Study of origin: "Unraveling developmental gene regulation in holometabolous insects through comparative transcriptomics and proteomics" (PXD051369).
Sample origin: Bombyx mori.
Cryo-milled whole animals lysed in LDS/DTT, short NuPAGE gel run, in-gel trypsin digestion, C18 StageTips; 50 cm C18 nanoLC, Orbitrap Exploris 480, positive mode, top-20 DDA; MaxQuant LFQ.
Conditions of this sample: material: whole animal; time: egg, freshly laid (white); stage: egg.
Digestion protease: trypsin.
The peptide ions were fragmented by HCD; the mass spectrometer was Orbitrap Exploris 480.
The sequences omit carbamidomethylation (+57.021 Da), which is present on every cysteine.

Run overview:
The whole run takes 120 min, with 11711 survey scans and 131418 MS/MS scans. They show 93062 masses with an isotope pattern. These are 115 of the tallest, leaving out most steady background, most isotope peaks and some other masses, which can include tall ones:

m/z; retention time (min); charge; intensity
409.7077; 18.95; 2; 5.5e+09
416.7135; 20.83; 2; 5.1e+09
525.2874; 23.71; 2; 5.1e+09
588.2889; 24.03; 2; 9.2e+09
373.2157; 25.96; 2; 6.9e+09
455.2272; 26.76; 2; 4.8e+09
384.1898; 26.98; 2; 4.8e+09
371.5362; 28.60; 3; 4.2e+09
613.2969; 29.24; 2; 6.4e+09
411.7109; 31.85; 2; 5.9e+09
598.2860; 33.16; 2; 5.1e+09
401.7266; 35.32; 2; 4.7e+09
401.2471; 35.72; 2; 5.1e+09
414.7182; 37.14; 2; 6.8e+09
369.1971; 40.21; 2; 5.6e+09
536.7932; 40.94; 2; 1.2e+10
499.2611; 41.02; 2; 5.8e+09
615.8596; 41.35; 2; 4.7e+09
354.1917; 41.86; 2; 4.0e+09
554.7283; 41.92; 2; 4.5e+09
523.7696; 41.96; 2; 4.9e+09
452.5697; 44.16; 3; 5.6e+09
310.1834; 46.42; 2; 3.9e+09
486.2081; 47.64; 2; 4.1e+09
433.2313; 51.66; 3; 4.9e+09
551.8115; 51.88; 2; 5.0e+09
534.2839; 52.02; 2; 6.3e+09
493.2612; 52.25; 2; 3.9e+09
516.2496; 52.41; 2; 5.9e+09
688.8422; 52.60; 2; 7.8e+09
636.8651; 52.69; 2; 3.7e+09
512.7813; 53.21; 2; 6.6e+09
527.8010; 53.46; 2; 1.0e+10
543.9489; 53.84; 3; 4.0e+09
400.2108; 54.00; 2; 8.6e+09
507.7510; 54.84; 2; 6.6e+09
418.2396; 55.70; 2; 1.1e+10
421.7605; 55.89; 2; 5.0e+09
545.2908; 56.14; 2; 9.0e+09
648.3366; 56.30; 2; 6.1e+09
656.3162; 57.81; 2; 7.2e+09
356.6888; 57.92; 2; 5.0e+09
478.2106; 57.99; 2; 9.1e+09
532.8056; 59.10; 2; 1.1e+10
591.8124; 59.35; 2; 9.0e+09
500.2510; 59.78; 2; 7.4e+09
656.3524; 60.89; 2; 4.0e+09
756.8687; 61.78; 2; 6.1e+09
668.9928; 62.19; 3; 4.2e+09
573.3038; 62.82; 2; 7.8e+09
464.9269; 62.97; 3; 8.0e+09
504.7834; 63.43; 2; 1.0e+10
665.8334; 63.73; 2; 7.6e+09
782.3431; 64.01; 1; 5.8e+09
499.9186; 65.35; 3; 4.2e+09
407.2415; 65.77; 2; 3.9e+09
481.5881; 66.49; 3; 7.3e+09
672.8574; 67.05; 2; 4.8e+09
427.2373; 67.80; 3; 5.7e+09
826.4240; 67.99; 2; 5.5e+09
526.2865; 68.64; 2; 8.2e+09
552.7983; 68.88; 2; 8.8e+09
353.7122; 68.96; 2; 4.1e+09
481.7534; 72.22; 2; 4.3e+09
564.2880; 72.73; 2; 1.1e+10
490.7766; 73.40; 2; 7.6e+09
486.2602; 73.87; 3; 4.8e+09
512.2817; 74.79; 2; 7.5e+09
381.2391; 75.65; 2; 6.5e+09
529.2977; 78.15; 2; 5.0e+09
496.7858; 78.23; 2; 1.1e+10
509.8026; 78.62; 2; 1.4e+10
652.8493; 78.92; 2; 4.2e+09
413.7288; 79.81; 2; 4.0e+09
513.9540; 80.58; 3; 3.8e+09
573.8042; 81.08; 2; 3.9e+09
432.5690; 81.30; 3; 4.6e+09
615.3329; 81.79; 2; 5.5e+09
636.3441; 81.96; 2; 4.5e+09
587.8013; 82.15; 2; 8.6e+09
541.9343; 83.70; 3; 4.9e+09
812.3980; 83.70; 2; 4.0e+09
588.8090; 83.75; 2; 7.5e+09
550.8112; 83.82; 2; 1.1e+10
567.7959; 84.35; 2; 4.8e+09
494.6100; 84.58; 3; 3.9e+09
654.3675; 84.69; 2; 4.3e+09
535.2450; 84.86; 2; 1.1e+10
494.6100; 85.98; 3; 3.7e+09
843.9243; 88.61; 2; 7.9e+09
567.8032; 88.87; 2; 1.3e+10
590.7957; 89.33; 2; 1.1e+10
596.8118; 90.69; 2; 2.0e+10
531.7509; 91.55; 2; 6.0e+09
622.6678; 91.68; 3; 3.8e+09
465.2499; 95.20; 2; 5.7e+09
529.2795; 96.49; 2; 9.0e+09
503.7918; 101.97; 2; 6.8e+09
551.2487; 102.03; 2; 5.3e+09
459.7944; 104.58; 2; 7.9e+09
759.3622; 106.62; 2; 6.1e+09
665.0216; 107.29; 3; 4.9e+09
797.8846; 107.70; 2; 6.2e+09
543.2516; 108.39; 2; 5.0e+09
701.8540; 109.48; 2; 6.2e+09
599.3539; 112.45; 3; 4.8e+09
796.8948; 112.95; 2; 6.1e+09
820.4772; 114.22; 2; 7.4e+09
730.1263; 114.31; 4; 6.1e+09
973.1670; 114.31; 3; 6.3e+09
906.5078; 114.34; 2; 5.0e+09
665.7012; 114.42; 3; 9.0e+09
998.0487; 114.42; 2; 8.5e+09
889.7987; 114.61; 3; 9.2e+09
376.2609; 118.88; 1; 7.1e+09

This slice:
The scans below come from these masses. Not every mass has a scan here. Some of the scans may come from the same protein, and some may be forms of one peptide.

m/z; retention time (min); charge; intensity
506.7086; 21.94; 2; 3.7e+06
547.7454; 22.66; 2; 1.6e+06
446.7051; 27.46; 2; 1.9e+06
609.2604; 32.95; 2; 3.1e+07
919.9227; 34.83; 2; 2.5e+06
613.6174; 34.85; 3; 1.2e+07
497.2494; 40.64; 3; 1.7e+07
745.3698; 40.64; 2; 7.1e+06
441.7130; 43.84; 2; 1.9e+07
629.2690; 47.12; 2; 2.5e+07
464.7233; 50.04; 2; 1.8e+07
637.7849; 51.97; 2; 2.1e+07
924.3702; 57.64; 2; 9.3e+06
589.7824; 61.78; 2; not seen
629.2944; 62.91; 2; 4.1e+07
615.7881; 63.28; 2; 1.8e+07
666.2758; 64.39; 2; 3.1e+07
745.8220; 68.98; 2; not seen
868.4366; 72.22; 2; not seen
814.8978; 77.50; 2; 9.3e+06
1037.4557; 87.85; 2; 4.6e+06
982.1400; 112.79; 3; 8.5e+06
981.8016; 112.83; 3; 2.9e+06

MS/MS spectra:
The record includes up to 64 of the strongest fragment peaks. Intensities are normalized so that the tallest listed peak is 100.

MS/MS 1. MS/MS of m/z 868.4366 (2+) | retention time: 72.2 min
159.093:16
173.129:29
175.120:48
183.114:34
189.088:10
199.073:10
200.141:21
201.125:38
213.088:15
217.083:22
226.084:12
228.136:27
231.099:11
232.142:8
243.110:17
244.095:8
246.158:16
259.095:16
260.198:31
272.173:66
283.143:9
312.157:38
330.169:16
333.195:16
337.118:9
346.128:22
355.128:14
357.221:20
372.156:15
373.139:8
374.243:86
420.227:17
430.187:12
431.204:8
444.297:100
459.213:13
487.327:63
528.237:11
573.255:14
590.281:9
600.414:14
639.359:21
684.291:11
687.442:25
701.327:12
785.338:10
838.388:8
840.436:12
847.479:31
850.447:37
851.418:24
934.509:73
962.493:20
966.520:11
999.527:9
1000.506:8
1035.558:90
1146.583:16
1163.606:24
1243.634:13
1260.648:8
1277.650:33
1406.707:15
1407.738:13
First choice: LSEENQTSCSIINIK (confidence 0.99)
Peak labels: 260.198 y2; 374.243 y3; 487.327 y4; 600.414 y5; 687.442 y6; 847.479 y7; 934.509 y8; 1035.558 y9; 1163.606 y10; 1277.650 y11; 1406.707 y12; 201.125 b2; 330.169 b3; 459.213 b4; 573.255 b5; 1146.583 y10-NH3; 183.114 b2-H2O; 312.157 b3-H2O; 684.291 b6-NH3; 785.338 b7-NH3; 173.129 a2; 189.088 int(TS); 199.073 int(SE-H2O); 200.141 int(IN-CO); 217.083 int(SE); 226.084 int(EN-H2O); 228.136 int(IN); 231.099 int(EE-CO); 243.110 int(NQ); 244.095 int(EN); 259.095 int(EE); 346.128 int(SEE); 355.128 int(EEN-H2O); 372.156 int(ENQ); 373.139 int(EEN)

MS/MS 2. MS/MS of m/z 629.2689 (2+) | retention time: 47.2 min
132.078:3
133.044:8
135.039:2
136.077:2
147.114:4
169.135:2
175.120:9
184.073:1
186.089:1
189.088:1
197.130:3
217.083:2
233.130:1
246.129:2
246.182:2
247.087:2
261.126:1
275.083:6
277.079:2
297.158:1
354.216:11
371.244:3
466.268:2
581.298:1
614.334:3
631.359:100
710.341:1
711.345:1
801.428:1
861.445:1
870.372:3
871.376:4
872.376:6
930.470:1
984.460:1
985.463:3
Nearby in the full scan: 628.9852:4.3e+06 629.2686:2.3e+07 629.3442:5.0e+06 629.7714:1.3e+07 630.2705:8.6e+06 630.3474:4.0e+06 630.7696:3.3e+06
First choice: GGCLCEDGYVK (confidence 0.90)
Peak labels: 147.114 y1; 246.182 y2; 466.268 y4; 581.298 y5; 710.341 y6; 870.372 y7; 275.083 b3; 247.087 a3; 133.044 C(cam) immonium; 136.077 Y immonium

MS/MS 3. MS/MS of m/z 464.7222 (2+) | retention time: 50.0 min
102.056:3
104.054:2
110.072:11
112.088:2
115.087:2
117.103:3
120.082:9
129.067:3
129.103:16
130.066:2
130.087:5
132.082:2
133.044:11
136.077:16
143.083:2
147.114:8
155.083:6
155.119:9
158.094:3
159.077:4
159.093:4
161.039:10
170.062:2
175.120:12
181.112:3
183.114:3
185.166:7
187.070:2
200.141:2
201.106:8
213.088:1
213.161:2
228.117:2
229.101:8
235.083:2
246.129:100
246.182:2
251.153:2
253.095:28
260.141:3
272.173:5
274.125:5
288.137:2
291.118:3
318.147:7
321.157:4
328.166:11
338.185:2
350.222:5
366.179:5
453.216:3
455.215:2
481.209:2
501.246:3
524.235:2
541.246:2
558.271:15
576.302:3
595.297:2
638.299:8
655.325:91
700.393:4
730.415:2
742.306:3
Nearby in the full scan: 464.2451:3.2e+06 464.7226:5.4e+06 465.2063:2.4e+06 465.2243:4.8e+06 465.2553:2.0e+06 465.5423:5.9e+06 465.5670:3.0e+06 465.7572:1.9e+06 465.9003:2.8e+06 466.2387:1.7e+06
First choice: CIPGYYR (confidence 0.99)
Peak labels: 175.120 y1; 338.185 y2; 501.246 y3; 558.271 y4; 655.325 y5; 328.166 y5^2+; 274.125 b2; 158.094 y1-NH3; 321.157 y2-NH3; 541.246 y4-NH3; 638.299 y5-NH3; 133.044 a1; 246.129 a2; 155.083 int(PG); 318.147 int(PGY); 481.209 int(PGYY); 112.088 R-NH3 immonium; 136.077 Y immonium

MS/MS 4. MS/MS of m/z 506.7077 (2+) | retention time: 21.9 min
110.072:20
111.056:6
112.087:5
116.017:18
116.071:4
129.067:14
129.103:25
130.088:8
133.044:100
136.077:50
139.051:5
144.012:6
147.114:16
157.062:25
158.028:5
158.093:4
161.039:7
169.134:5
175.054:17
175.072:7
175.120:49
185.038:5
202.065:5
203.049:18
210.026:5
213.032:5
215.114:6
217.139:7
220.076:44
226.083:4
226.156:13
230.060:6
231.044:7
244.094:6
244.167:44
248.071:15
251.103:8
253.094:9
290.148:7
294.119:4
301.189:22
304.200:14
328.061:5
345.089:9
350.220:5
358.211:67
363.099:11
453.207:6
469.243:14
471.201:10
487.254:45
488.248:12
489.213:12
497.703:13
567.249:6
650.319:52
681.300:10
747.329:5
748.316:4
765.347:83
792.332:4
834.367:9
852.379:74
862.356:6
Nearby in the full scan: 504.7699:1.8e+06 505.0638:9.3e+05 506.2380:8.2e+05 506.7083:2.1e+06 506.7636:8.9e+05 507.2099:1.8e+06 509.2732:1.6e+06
First choice: CSDYEGGPK (confidence 0.99)
Peak labels: 147.114 y1; 244.167 y2; 301.189 y3; 358.211 y4; 487.254 y5; 650.319 y6; 765.347 y7; 852.379 y8; 248.071 b2; 363.099 b3; 129.103 y1-H2O; 130.088 y1-NH3; 226.156 y2-H2O; 469.243 y5-H2O; 747.329 y7-H2O; 748.316 y7-NH3; 834.367 y8-H2O; 230.060 b2-H2O; 345.089 b3-H2O; 133.044 a1; 220.076 a2; 497.703 precursor-H2O^2+; 226.083 int(EGG-H2O); 244.094 int(EGG); 136.077 Y immonium

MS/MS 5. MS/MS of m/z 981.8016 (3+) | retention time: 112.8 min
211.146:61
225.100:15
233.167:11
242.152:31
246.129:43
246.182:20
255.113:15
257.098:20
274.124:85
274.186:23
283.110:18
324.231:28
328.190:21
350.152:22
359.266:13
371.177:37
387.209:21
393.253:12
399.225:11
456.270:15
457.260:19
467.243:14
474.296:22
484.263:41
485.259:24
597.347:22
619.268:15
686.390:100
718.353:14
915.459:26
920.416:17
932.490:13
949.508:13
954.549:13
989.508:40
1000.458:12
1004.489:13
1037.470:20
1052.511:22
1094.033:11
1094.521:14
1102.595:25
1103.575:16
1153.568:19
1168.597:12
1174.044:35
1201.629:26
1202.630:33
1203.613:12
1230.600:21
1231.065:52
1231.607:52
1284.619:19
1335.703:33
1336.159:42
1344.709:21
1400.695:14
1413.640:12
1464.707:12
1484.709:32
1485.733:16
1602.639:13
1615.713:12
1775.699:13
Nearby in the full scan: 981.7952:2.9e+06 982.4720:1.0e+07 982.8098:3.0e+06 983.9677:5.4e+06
First choice: ICPLICILNSCDCRPGYVYDDLVK (confidence 0.90)
Peak labels: 246.182 y2; 359.266 y3; 474.296 y4; 1168.597 y10; 1484.709 y12; 1037.470 y17^2+; 1094.033 y18^2+; 1174.044 y19^2+; 1230.600 y20^2+; 274.124 b2; 371.177 b3; 484.263 b4; 597.347 b5; 457.260 y4-NH3; 246.129 a2; 456.270 a4; 324.231 int(PLI); 328.190 int(DLV); 387.209 int(LIC)

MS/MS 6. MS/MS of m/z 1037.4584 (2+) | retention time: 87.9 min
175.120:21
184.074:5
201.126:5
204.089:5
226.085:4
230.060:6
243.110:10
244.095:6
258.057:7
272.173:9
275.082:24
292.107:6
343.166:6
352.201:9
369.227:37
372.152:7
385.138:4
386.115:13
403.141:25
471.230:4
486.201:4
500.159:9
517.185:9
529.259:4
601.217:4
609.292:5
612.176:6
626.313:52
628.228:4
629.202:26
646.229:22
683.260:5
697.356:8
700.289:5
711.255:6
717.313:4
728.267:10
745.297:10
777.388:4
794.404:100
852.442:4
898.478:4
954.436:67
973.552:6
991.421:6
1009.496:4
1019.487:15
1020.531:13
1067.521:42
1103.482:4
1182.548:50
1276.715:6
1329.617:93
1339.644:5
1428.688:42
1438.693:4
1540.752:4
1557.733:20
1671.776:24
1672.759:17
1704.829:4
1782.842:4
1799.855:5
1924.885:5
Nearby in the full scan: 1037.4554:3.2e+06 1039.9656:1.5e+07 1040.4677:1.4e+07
First choice: CNQNEVFDLCPAPCPPR (confidence 0.99)
Peak labels: 175.120 y1; 272.173 y2; 369.227 y3; 529.259 y4; 626.313 y5; 697.356 y6; 794.404 y7; 954.436 y8; 1067.521 y9; 1182.548 y10; 1329.617 y11; 1428.688 y12; 1557.733 y13; 1671.776 y14; 275.082 b2; 403.141 b3; 517.185 b4; 646.229 b5; 745.297 b6; 352.201 y3-NH3; 609.292 y5-NH3; 258.057 b2-NH3; 386.115 b3-NH3; 500.159 b4-NH3; 629.202 b5-NH3; 728.267 b6-NH3; 226.085 int(NE-H2O); 243.110 int(NQ); 244.095 int(NE); 343.166 int(NEV); 372.152 int(QNE); 486.201 int(NQNE)

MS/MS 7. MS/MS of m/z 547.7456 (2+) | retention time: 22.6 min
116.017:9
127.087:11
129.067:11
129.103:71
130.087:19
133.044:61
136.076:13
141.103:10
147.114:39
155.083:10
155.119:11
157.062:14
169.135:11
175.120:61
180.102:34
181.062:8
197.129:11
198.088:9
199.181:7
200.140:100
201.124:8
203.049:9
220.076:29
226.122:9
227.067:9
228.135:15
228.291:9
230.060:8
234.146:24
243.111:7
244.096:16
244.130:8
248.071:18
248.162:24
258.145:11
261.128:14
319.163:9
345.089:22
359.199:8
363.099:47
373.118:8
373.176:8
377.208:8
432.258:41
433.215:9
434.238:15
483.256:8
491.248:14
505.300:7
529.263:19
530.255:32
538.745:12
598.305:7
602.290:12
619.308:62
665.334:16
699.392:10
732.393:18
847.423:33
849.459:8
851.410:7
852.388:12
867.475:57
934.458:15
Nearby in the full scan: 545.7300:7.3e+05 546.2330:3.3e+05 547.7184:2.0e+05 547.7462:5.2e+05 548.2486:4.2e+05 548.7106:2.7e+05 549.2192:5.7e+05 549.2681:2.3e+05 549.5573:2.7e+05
First choice: CSDIGANETK (confidence 0.99)
Peak labels: 147.114 y1; 248.162 y2; 377.208 y3; 491.248 y4; 619.308 y6; 732.393 y7; 847.423 y8; 934.458 y9; 248.071 b2; 363.099 b3; 129.103 y1-H2O; 130.087 y1-NH3; 230.060 b2-H2O; 345.089 b3-H2O; 133.044 a1; 220.076 a2; 538.745 precursor-H2O^2+; 243.111 int(GAN); 373.176 int(SDIG)

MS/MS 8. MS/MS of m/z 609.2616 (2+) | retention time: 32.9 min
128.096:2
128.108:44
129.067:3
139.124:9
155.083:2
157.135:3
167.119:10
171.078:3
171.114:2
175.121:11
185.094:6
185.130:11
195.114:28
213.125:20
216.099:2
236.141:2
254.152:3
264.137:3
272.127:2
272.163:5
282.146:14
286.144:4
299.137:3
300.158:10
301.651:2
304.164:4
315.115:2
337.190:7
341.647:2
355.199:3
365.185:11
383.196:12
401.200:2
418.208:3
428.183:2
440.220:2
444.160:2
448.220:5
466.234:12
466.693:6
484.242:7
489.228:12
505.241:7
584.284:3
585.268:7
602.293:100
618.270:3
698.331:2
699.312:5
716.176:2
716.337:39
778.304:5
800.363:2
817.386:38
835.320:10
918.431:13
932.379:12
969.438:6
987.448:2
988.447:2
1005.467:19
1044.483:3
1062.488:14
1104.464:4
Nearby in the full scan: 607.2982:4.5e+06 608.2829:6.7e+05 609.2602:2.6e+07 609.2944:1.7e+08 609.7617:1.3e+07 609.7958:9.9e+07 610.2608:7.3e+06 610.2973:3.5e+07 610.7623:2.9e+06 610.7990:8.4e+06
First choice: IGDPGCEPGCR (confidence 0.90)
Peak labels: 175.121 y1; 489.228 y4; 618.270 y5; 778.304 y6; 835.320 y7; 932.379 y8; 466.693 y8^2+; 171.114 b2; 286.144 b3; 383.196 b4; 440.220 b5; 365.185 b4-H2O; 355.199 a4

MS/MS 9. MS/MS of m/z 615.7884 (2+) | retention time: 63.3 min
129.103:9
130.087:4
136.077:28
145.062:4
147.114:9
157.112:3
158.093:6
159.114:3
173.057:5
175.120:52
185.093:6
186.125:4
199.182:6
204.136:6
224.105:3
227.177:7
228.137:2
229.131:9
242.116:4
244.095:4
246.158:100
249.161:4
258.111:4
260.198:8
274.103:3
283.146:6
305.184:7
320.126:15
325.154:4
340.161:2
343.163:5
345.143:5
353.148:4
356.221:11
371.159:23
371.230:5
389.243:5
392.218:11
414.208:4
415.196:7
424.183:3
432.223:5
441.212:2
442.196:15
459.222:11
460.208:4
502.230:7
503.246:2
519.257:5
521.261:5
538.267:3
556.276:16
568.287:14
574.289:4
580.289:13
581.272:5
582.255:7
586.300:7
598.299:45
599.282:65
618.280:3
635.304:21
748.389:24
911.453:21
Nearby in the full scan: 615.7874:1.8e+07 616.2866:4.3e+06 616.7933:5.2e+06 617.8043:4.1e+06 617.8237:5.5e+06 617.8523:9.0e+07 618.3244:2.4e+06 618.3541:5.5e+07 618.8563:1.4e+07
First choice: DGFYLDTNTGK (confidence 0.99)
Peak labels: 147.114 y1; 204.136 y2; 305.184 y3; 635.304 y6; 748.389 y7; 911.453 y8; 173.057 b2; 320.126 b3; 129.103 y1-H2O; 130.087 y1-NH3; 186.125 y2-H2O; 503.246 y5-NH3; 618.280 y6-NH3; 145.062 a2; 136.077 Y immonium

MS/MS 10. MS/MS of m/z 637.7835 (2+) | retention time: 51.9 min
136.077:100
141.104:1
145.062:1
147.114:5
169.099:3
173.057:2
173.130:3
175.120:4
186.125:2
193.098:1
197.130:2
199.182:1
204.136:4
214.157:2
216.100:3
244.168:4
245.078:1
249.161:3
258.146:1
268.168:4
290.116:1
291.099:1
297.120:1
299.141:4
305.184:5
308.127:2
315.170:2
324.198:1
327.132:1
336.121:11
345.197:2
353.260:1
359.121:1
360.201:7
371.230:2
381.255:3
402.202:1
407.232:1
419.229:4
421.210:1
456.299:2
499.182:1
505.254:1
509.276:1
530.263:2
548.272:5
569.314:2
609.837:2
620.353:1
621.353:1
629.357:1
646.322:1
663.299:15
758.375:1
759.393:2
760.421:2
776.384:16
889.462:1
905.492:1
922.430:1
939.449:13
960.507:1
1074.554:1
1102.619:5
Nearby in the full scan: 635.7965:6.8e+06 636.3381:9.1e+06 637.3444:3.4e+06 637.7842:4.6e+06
First choice: DGYYLDENTGK (confidence 0.99)
Peak labels: 147.114 y1; 204.136 y2; 305.184 y3; 419.229 y4; 548.272 y5; 663.299 y6; 776.384 y7; 939.449 y8; 173.057 b2; 336.121 b3; 499.182 b4; 186.125 y2-H2O; 402.202 y4-NH3; 530.263 y5-H2O; 758.375 y7-H2O; 922.430 y8-NH3; 145.062 a2; 308.127 a3; 216.100 int(NT); 245.078 int(DE); 359.121 int(DEN); 136.077 Y immonium

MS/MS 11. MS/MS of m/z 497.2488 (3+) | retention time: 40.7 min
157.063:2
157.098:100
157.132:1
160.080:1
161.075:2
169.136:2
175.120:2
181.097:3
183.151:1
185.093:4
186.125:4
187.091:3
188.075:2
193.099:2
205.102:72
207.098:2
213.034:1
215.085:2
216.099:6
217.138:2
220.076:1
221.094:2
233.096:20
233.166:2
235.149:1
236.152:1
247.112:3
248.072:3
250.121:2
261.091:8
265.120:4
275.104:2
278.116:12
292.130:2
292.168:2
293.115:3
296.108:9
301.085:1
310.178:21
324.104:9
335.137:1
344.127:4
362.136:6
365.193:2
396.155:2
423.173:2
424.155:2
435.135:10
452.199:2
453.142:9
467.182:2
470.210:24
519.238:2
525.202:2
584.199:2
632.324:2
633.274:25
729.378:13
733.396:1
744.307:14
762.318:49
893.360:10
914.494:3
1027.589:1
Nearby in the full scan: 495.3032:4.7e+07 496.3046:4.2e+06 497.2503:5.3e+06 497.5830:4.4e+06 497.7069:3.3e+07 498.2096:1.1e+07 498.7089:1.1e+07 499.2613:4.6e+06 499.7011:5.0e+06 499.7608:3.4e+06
First choice: SCSQLGKPLSCPR (confidence 0.90)
Peak labels: 175.120 y1; 519.238 y4; 632.324 y5; 729.378 y6; 365.193 y6^2+; 914.494 y8; 1027.589 y9; 248.072 b2; 633.274 b6; 220.076 a2

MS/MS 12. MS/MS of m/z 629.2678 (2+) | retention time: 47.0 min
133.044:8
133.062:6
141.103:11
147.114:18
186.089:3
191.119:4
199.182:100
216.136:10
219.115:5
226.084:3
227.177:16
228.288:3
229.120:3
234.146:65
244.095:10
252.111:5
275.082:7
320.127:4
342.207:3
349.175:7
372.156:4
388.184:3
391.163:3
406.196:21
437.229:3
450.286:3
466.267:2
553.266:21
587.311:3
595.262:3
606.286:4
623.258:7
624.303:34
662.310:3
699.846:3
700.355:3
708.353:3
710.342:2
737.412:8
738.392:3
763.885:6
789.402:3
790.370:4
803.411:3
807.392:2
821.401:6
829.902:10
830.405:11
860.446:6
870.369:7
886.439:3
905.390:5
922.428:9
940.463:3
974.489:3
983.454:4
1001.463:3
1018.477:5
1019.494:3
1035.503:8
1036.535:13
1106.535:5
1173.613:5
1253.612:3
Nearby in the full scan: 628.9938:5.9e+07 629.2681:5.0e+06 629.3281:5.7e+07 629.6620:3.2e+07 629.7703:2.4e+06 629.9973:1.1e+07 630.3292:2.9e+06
The same precursor as scan 2 and at about the same time. The peaks in common include that scan's b3, y1, y4, y6 and y7.
First choice: GGCLCEDGYVK (confidence 0.90)
Peak labels: 147.114 y1; 466.267 y4; 710.342 y6; 870.369 y7; 983.454 y8; 275.082 b3; 133.044 C(cam) immonium

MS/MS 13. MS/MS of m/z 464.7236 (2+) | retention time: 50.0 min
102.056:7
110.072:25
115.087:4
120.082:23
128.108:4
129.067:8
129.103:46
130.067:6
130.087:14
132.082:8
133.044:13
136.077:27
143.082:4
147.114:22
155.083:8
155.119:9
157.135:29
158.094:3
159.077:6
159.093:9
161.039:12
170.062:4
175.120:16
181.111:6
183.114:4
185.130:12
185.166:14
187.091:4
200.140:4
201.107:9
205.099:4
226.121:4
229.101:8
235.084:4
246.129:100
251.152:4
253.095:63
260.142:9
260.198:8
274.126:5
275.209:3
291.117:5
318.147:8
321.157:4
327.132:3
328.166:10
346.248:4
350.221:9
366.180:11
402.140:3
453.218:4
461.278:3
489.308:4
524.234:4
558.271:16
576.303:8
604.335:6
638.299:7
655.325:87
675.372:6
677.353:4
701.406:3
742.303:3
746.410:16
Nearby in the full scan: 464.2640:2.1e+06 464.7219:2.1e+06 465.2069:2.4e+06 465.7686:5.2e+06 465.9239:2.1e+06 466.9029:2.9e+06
Same precursor as scan 3 and at about the same time. Shared peaks include that scan's b2, y1, y4, y5 and y5^2+.
First choice: CIPGYYR (confidence 0.70)
Peak labels: 175.120 y1; 558.271 y4; 655.325 y5; 328.166 y5^2+; 274.126 b2; 158.094 y1-NH3; 321.157 y2-NH3; 638.299 y5-NH3; 133.044 a1; 246.129 a2; 318.147 int(PGY); 136.077 Y immonium

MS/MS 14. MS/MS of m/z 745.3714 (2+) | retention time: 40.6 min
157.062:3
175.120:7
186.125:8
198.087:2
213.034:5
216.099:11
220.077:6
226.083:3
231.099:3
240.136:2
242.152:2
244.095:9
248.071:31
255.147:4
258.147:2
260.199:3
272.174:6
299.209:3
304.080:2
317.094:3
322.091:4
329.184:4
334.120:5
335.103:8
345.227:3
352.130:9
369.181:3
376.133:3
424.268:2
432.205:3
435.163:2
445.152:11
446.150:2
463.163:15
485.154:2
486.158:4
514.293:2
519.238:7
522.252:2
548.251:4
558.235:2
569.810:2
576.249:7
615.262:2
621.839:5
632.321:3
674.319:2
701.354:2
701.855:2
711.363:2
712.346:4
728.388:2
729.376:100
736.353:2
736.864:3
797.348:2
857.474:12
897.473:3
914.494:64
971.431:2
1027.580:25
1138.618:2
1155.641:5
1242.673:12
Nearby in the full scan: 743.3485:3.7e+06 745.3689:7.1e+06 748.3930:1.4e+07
The same neutral mass as scan 11, in a different charge state and at about the same time. Recurring here: that scan's b2, y1, y4, y5, y6, y8 and y9.
First choice: SCSQLGKPLSCPR (confidence 0.99)
Peak labels: 175.120 y1; 272.174 y2; 432.205 y3; 519.238 y4; 632.321 y5; 729.376 y6; 857.474 y7; 914.494 y8; 1027.580 y9; 514.293 y9^2+; 1155.641 y10; 1242.673 y11; 621.839 y11^2+; 701.855 y12^2+; 248.071 b2; 335.103 b3; 463.163 b4; 576.249 b5; 255.147 y2-NH3; 711.363 y6-H2O; 712.346 y6-NH3; 897.473 y8-NH3; 1138.618 y10-NH3; 569.810 y10-NH3^2+; 317.094 b3-H2O; 445.152 b4-H2O; 558.235 b5-H2O; 615.262 b6-H2O; 220.077 a2; 548.251 a5; 736.864 precursor-NH3^2+; 186.125 int(GK); 198.087 int(SQ-H2O); 216.099 int(SQ); 242.152 int(QL); 299.209 int(LGK); 329.184 int(SQL); 376.133 int(CSQ)

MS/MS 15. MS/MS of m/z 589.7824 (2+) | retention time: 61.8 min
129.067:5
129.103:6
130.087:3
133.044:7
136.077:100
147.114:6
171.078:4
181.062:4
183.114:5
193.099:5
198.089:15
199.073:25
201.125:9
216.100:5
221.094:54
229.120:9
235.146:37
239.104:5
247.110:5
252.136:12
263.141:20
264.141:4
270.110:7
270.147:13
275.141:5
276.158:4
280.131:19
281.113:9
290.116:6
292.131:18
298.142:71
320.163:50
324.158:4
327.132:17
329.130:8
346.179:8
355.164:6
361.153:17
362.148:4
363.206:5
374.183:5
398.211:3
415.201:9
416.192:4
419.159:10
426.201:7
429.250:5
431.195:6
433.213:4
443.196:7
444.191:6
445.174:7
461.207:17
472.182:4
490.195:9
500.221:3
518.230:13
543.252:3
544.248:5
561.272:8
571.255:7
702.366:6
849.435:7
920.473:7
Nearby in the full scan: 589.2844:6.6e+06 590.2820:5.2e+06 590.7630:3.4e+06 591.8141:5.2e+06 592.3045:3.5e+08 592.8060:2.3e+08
First choice: CPAFLCGPQK selected as M+1 (confidence 0.75)
Peak labels: 147.114 y1; 429.250 y4; 702.366 y6; 849.435 y7; 920.473 y8; 329.130 b3; 129.103 y1-H2O; 130.087 y1-NH3; 133.044 a1

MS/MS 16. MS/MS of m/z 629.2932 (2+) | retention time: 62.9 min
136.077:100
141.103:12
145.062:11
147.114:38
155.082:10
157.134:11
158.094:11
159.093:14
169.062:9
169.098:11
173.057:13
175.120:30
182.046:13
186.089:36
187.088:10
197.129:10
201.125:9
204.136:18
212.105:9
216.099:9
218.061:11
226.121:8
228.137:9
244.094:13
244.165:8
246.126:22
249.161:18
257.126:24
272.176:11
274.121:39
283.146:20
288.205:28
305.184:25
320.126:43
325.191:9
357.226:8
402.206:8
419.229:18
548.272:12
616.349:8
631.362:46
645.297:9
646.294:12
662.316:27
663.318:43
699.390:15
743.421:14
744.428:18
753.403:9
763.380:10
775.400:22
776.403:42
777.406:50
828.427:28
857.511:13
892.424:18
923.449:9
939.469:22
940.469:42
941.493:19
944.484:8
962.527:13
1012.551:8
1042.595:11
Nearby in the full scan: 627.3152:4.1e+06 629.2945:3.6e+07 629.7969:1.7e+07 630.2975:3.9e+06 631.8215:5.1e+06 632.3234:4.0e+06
First choice: DGFYLNENTGK (confidence 0.99)
Peak labels: 147.114 y1; 204.136 y2; 305.184 y3; 419.229 y4; 548.272 y5; 662.316 y6; 775.400 y7; 173.057 b2; 320.126 b3; 402.206 y4-NH3; 145.062 a2; 136.077 Y immonium

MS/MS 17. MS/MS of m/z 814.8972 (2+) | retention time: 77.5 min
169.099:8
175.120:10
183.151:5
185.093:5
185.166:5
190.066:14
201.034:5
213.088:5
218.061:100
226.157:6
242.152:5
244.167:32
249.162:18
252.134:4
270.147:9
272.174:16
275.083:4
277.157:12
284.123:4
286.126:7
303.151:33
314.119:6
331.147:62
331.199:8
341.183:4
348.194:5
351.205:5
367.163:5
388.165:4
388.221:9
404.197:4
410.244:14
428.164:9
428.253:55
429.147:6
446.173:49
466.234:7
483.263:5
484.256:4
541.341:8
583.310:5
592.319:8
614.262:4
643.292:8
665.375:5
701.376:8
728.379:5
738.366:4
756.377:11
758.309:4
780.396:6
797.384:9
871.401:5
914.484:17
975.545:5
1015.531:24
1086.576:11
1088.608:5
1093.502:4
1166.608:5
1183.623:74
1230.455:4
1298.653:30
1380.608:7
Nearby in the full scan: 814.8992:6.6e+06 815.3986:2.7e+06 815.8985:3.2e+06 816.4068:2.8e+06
First choice: CGIDPATVNCIPSPK (confidence 0.99)
Peak labels: 244.167 y2; 331.199 y3; 428.253 y4; 541.341 y5; 701.376 y6; 914.484 y8; 1015.531 y9; 1086.576 y10; 1183.623 y11; 592.319 y11^2+; 1298.653 y12; 218.061 b2; 331.147 b3; 446.173 b4; 614.262 b6; 226.157 y2-H2O; 410.244 y4-H2O; 1166.608 y11-NH3; 583.310 y11-H2O^2+; 428.164 b4-H2O; 190.066 a2; 303.151 a3; 169.099 int(PA); 185.093 int(PS); 213.088 int(DP); 252.134 int(PAT-H2O); 270.147 int(PAT); 275.083 int(NC); 388.165 int(NCI); 483.263 int(PATVN); 643.292 int(PATVNC)

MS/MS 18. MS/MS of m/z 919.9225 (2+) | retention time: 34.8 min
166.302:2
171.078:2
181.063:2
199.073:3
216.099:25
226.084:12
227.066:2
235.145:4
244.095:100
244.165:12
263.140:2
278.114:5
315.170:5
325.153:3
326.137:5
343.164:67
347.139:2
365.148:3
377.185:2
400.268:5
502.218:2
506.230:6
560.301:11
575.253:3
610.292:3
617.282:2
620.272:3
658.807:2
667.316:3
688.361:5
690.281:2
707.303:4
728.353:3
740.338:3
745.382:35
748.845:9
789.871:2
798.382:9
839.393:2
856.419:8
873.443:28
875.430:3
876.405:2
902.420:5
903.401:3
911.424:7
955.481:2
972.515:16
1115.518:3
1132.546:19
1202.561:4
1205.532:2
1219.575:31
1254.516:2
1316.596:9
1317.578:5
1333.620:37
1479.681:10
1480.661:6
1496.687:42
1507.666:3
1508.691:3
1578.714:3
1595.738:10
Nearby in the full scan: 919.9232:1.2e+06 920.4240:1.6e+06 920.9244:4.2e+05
First choice: NEVYNSCVQGQCRPK (confidence 0.99)
Peak labels: 244.165 y2; 400.268 y3; 560.301 y4; 688.361 y5; 745.382 y6; 873.443 y7; 972.515 y8; 1132.546 y9; 1219.575 y10; 610.292 y10^2+; 1333.620 y11; 667.316 y11^2+; 1496.687 y12; 748.845 y12^2+; 798.382 y13^2+; 244.095 b2; 343.164 b3; 506.230 b4; 620.272 b5; 707.303 b6; 728.353 y6-NH3; 856.419 y7-NH3; 955.481 y8-NH3; 1115.518 y9-NH3; 1316.596 y11-NH3; 740.338 y12-NH3^2+; 1578.714 y13-NH3; 789.871 y13-NH3^2+; 226.084 b2-H2O; 227.066 b2-NH3; 325.153 b3-H2O; 326.137 b3-NH3; 690.281 b6-NH3; 216.099 a2; 315.170 a3; 235.145 int(VY-CO); 263.140 int(VY); 278.114 int(YN); 347.139 int(SCV); 365.148 int(YNS); 377.185 int(VYN)

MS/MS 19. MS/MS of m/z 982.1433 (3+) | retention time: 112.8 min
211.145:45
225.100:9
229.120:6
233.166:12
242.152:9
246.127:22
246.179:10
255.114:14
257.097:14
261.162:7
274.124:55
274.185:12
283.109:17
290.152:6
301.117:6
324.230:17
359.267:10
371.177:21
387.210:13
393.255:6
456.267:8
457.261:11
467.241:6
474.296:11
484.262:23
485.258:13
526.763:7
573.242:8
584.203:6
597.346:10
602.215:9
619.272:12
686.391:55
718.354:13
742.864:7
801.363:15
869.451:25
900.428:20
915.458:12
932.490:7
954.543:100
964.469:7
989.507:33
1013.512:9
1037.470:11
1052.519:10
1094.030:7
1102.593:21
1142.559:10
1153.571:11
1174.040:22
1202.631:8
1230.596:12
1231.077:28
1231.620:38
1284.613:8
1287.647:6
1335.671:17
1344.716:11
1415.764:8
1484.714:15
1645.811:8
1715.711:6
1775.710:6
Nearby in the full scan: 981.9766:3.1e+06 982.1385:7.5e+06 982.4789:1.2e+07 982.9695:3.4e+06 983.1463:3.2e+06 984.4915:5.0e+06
First choice: ICPLICILNSCDCRPGYVYDDLVK selected as M+1 (confidence 0.90)
Peak labels: 246.179 y2; 359.267 y3; 474.296 y4; 1484.714 y12; 742.864 y12^2+; 1037.470 y17^2+; 1094.030 y18^2+; 1174.040 y19^2+; 1230.596 y20^2+; 1335.671 y22^2+; 274.124 b2; 371.177 b3; 484.262 b4; 597.346 b5; 457.261 y4-NH3; 246.127 a2; 456.267 a4; 324.230 int(PLI); 387.210 int(LIC)

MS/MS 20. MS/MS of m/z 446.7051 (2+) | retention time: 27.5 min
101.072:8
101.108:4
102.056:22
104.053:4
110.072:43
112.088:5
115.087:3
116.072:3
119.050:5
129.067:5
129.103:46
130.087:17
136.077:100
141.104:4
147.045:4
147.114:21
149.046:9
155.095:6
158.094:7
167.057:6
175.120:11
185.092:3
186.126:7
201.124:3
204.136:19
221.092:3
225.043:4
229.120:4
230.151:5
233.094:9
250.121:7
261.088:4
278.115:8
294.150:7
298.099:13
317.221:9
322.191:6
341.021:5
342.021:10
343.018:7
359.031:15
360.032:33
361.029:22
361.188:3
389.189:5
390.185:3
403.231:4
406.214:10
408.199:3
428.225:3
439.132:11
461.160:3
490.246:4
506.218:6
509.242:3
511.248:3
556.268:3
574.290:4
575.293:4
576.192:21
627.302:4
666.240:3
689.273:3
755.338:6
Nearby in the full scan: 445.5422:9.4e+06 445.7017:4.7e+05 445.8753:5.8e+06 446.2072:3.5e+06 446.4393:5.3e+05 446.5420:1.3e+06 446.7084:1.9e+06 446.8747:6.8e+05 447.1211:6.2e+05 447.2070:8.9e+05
First choice: HCYDIGK (confidence 0.99)
Peak labels: 147.114 y1; 204.136 y2; 317.221 y3; 755.338 y6; 298.099 b2; 461.160 b3; 576.192 b4; 689.273 b5; 129.103 y1-H2O; 130.087 y1-NH3; 186.126 y2-H2O; 439.132 int(CYD); 101.108 K immonium; 110.072 H immonium; 136.077 Y immonium

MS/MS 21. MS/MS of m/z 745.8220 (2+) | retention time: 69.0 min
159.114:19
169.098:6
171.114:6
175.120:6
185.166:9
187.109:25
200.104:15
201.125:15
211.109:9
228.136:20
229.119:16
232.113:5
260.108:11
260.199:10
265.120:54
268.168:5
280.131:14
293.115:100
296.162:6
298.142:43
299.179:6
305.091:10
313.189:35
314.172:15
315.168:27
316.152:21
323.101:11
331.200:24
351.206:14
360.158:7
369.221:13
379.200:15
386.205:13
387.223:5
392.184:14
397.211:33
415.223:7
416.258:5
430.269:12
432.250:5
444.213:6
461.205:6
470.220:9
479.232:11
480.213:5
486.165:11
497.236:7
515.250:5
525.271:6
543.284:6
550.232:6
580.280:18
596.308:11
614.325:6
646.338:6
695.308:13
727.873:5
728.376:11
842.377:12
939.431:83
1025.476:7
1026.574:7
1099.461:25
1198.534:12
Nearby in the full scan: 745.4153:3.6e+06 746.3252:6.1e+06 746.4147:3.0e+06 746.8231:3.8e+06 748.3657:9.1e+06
First choice: YEVCPFDTCTAK (confidence 0.99)
Peak labels: 479.232 y4; 580.280 y5; 695.308 y6; 842.377 y7; 939.431 y8; 470.220 y8^2+; 1099.461 y9; 550.232 y9^2+; 1198.534 y10; 293.115 b2; 392.184 b3; 201.125 y2-NH3; 265.120 a2; 360.158 int(PFD); 461.205 int(PFDT)

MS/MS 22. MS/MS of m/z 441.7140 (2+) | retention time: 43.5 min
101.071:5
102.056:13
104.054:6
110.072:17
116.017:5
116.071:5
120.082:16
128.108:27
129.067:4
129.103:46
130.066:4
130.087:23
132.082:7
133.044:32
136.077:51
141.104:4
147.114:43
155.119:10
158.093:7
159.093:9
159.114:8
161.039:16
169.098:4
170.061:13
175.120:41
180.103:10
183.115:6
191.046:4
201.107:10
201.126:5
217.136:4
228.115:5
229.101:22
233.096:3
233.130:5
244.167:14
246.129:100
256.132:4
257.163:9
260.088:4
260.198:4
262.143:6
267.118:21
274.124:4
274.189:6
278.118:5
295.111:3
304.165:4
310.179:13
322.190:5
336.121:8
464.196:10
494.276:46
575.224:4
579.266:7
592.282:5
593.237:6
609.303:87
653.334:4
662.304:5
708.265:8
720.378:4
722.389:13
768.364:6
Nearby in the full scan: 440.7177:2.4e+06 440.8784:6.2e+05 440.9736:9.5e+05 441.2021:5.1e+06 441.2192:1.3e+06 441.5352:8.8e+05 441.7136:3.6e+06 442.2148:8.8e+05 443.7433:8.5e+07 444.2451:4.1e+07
First choice: CIDGYVR (confidence 0.98)
Peak labels: 175.120 y1; 274.189 y2; 494.276 y4; 609.303 y5; 722.389 y6; 274.124 b2; 158.093 y1-NH3; 257.163 y2-NH3; 592.282 y5-NH3; 133.044 a1; 246.129 a2; 336.121 int(DGY); 136.077 Y immonium

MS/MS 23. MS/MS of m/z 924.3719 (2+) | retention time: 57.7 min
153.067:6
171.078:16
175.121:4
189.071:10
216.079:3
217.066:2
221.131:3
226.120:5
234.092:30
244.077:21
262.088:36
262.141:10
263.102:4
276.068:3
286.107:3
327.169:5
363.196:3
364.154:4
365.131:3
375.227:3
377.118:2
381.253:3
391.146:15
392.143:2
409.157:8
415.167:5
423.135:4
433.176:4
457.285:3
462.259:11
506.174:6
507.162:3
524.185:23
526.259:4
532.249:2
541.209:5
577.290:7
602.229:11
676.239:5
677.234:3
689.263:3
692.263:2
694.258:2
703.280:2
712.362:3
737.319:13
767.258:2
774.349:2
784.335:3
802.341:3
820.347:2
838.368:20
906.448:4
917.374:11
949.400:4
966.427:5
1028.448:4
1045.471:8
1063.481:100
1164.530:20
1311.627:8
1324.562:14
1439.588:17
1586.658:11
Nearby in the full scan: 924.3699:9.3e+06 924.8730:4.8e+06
First choice: CTFDCTPQTCDSLDK (confidence 0.99)
Peak labels: 262.141 y2; 375.227 y3; 462.259 y4; 577.290 y5; 737.319 y6; 838.368 y7; 966.427 y8; 1063.481 y9; 532.249 y9^2+; 1164.530 y10; 1324.562 y11; 1439.588 y12; 1586.658 y13; 262.088 b2; 409.157 b3; 524.185 b4; 949.400 y8-NH3; 1045.471 y9-H2O; 244.077 b2-H2O; 391.146 b3-H2O; 506.174 b4-H2O; 767.258 b6-H2O; 234.092 a2; 226.120 int(PQ); 276.068 int(DC); 327.169 int(TPQ); 364.154 int(TFD); 377.118 int(DCT); 423.135 int(FDC); 602.229 int(PQTCD); 689.263 int(PQTCDS)

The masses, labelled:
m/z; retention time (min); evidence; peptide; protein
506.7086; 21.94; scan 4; CSDYEGGPK; Zonadhesin-like (A0A8R2R4Q9)
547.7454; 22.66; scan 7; CSDIGANETK; Zonadhesin-like (A0A8R2R4Q9)
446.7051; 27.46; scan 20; HCYDIGK; Zonadhesin-like (A0A8R2R4Q9)
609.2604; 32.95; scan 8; IGDPGCEPGCR; Zonadhesin-like (A0A8R2R4Q9)
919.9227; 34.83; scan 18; NEVYNSCVQGQCRPK; Zonadhesin-like (A0A8R2R4Q9)
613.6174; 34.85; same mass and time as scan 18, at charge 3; NEVYNSCVQGQCRPK; Zonadhesin-like (A0A8R2R4Q9)
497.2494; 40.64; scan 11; SCSQLGKPLSCPR; Zonadhesin-like (A0A8R2R4Q9)
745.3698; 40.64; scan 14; SCSQLGKPLSCPR; Zonadhesin-like (A0A8R2R4Q9)
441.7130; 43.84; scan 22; CIDGYVR; Zonadhesin-like (A0A8R2R4Q9)
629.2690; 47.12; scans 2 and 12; GGCLCEDGYVK; Zonadhesin-like (A0A8R2R4Q9)
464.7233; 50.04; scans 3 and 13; CIPGYYR; Zonadhesin-like (A0A8R2R4Q9)
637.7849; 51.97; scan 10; DGYYLDENTGK; Zonadhesin-like (A0A8R2R4Q9)
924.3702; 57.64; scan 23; CTFDCTPQTCDSLDK; Zonadhesin-like (A0A8R2R4Q9)
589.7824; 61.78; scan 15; CPAFLCGPQK selected as M+1 (uncertain); Zonadhesin-like (A0A8R2R4Q9), if the peptide is right
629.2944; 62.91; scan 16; DGFYLNENTGK; Zonadhesin-like (A0A8R2R4Q9)
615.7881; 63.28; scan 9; DGFYLDTNTGK; Zonadhesin-like (A0A8R2R4Q9)
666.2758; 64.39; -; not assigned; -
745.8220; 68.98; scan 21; YEVCPFDTCTAK; Zonadhesin-like (A0A8R2R4Q9)
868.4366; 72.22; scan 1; LSEENQTSCSIINIK; Zonadhesin-like (A0A8R2R4Q9)
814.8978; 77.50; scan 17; CGIDPATVNCIPSPK; Zonadhesin-like (A0A8R2R4Q9)
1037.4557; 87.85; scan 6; CNQNEVFDLCPAPCPPR; Zonadhesin-like (A0A8R2R4Q9)
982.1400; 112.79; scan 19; ICPLICILNSCDCRPGYVYDDLVK selected as M+1; Zonadhesin-like (A0A8R2R4Q9)
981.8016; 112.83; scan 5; ICPLICILNSCDCRPGYVYDDLVK; Zonadhesin-like (A0A8R2R4Q9)

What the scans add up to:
- Scans 1, 2, 3, 4, 5, 6, 7, 8, 9, 10, 11, 12, 14, 16, 17, 18, 19, 20, 21, 22 and 23: 18 peptides of Zonadhesin-like (A0A8R2R4Q9). These scans cover residues 716-748, 870-880, 965-979, 1038-1052, 1166-1198, 1281-1287, 1670-1680, 2331-2347, 2451-2457, 2477-2488, 2555-2564, 3139-3149, 3467-3494 and 3502-3512 of its 3973 residues. Scans 13 and 15 may belong here too.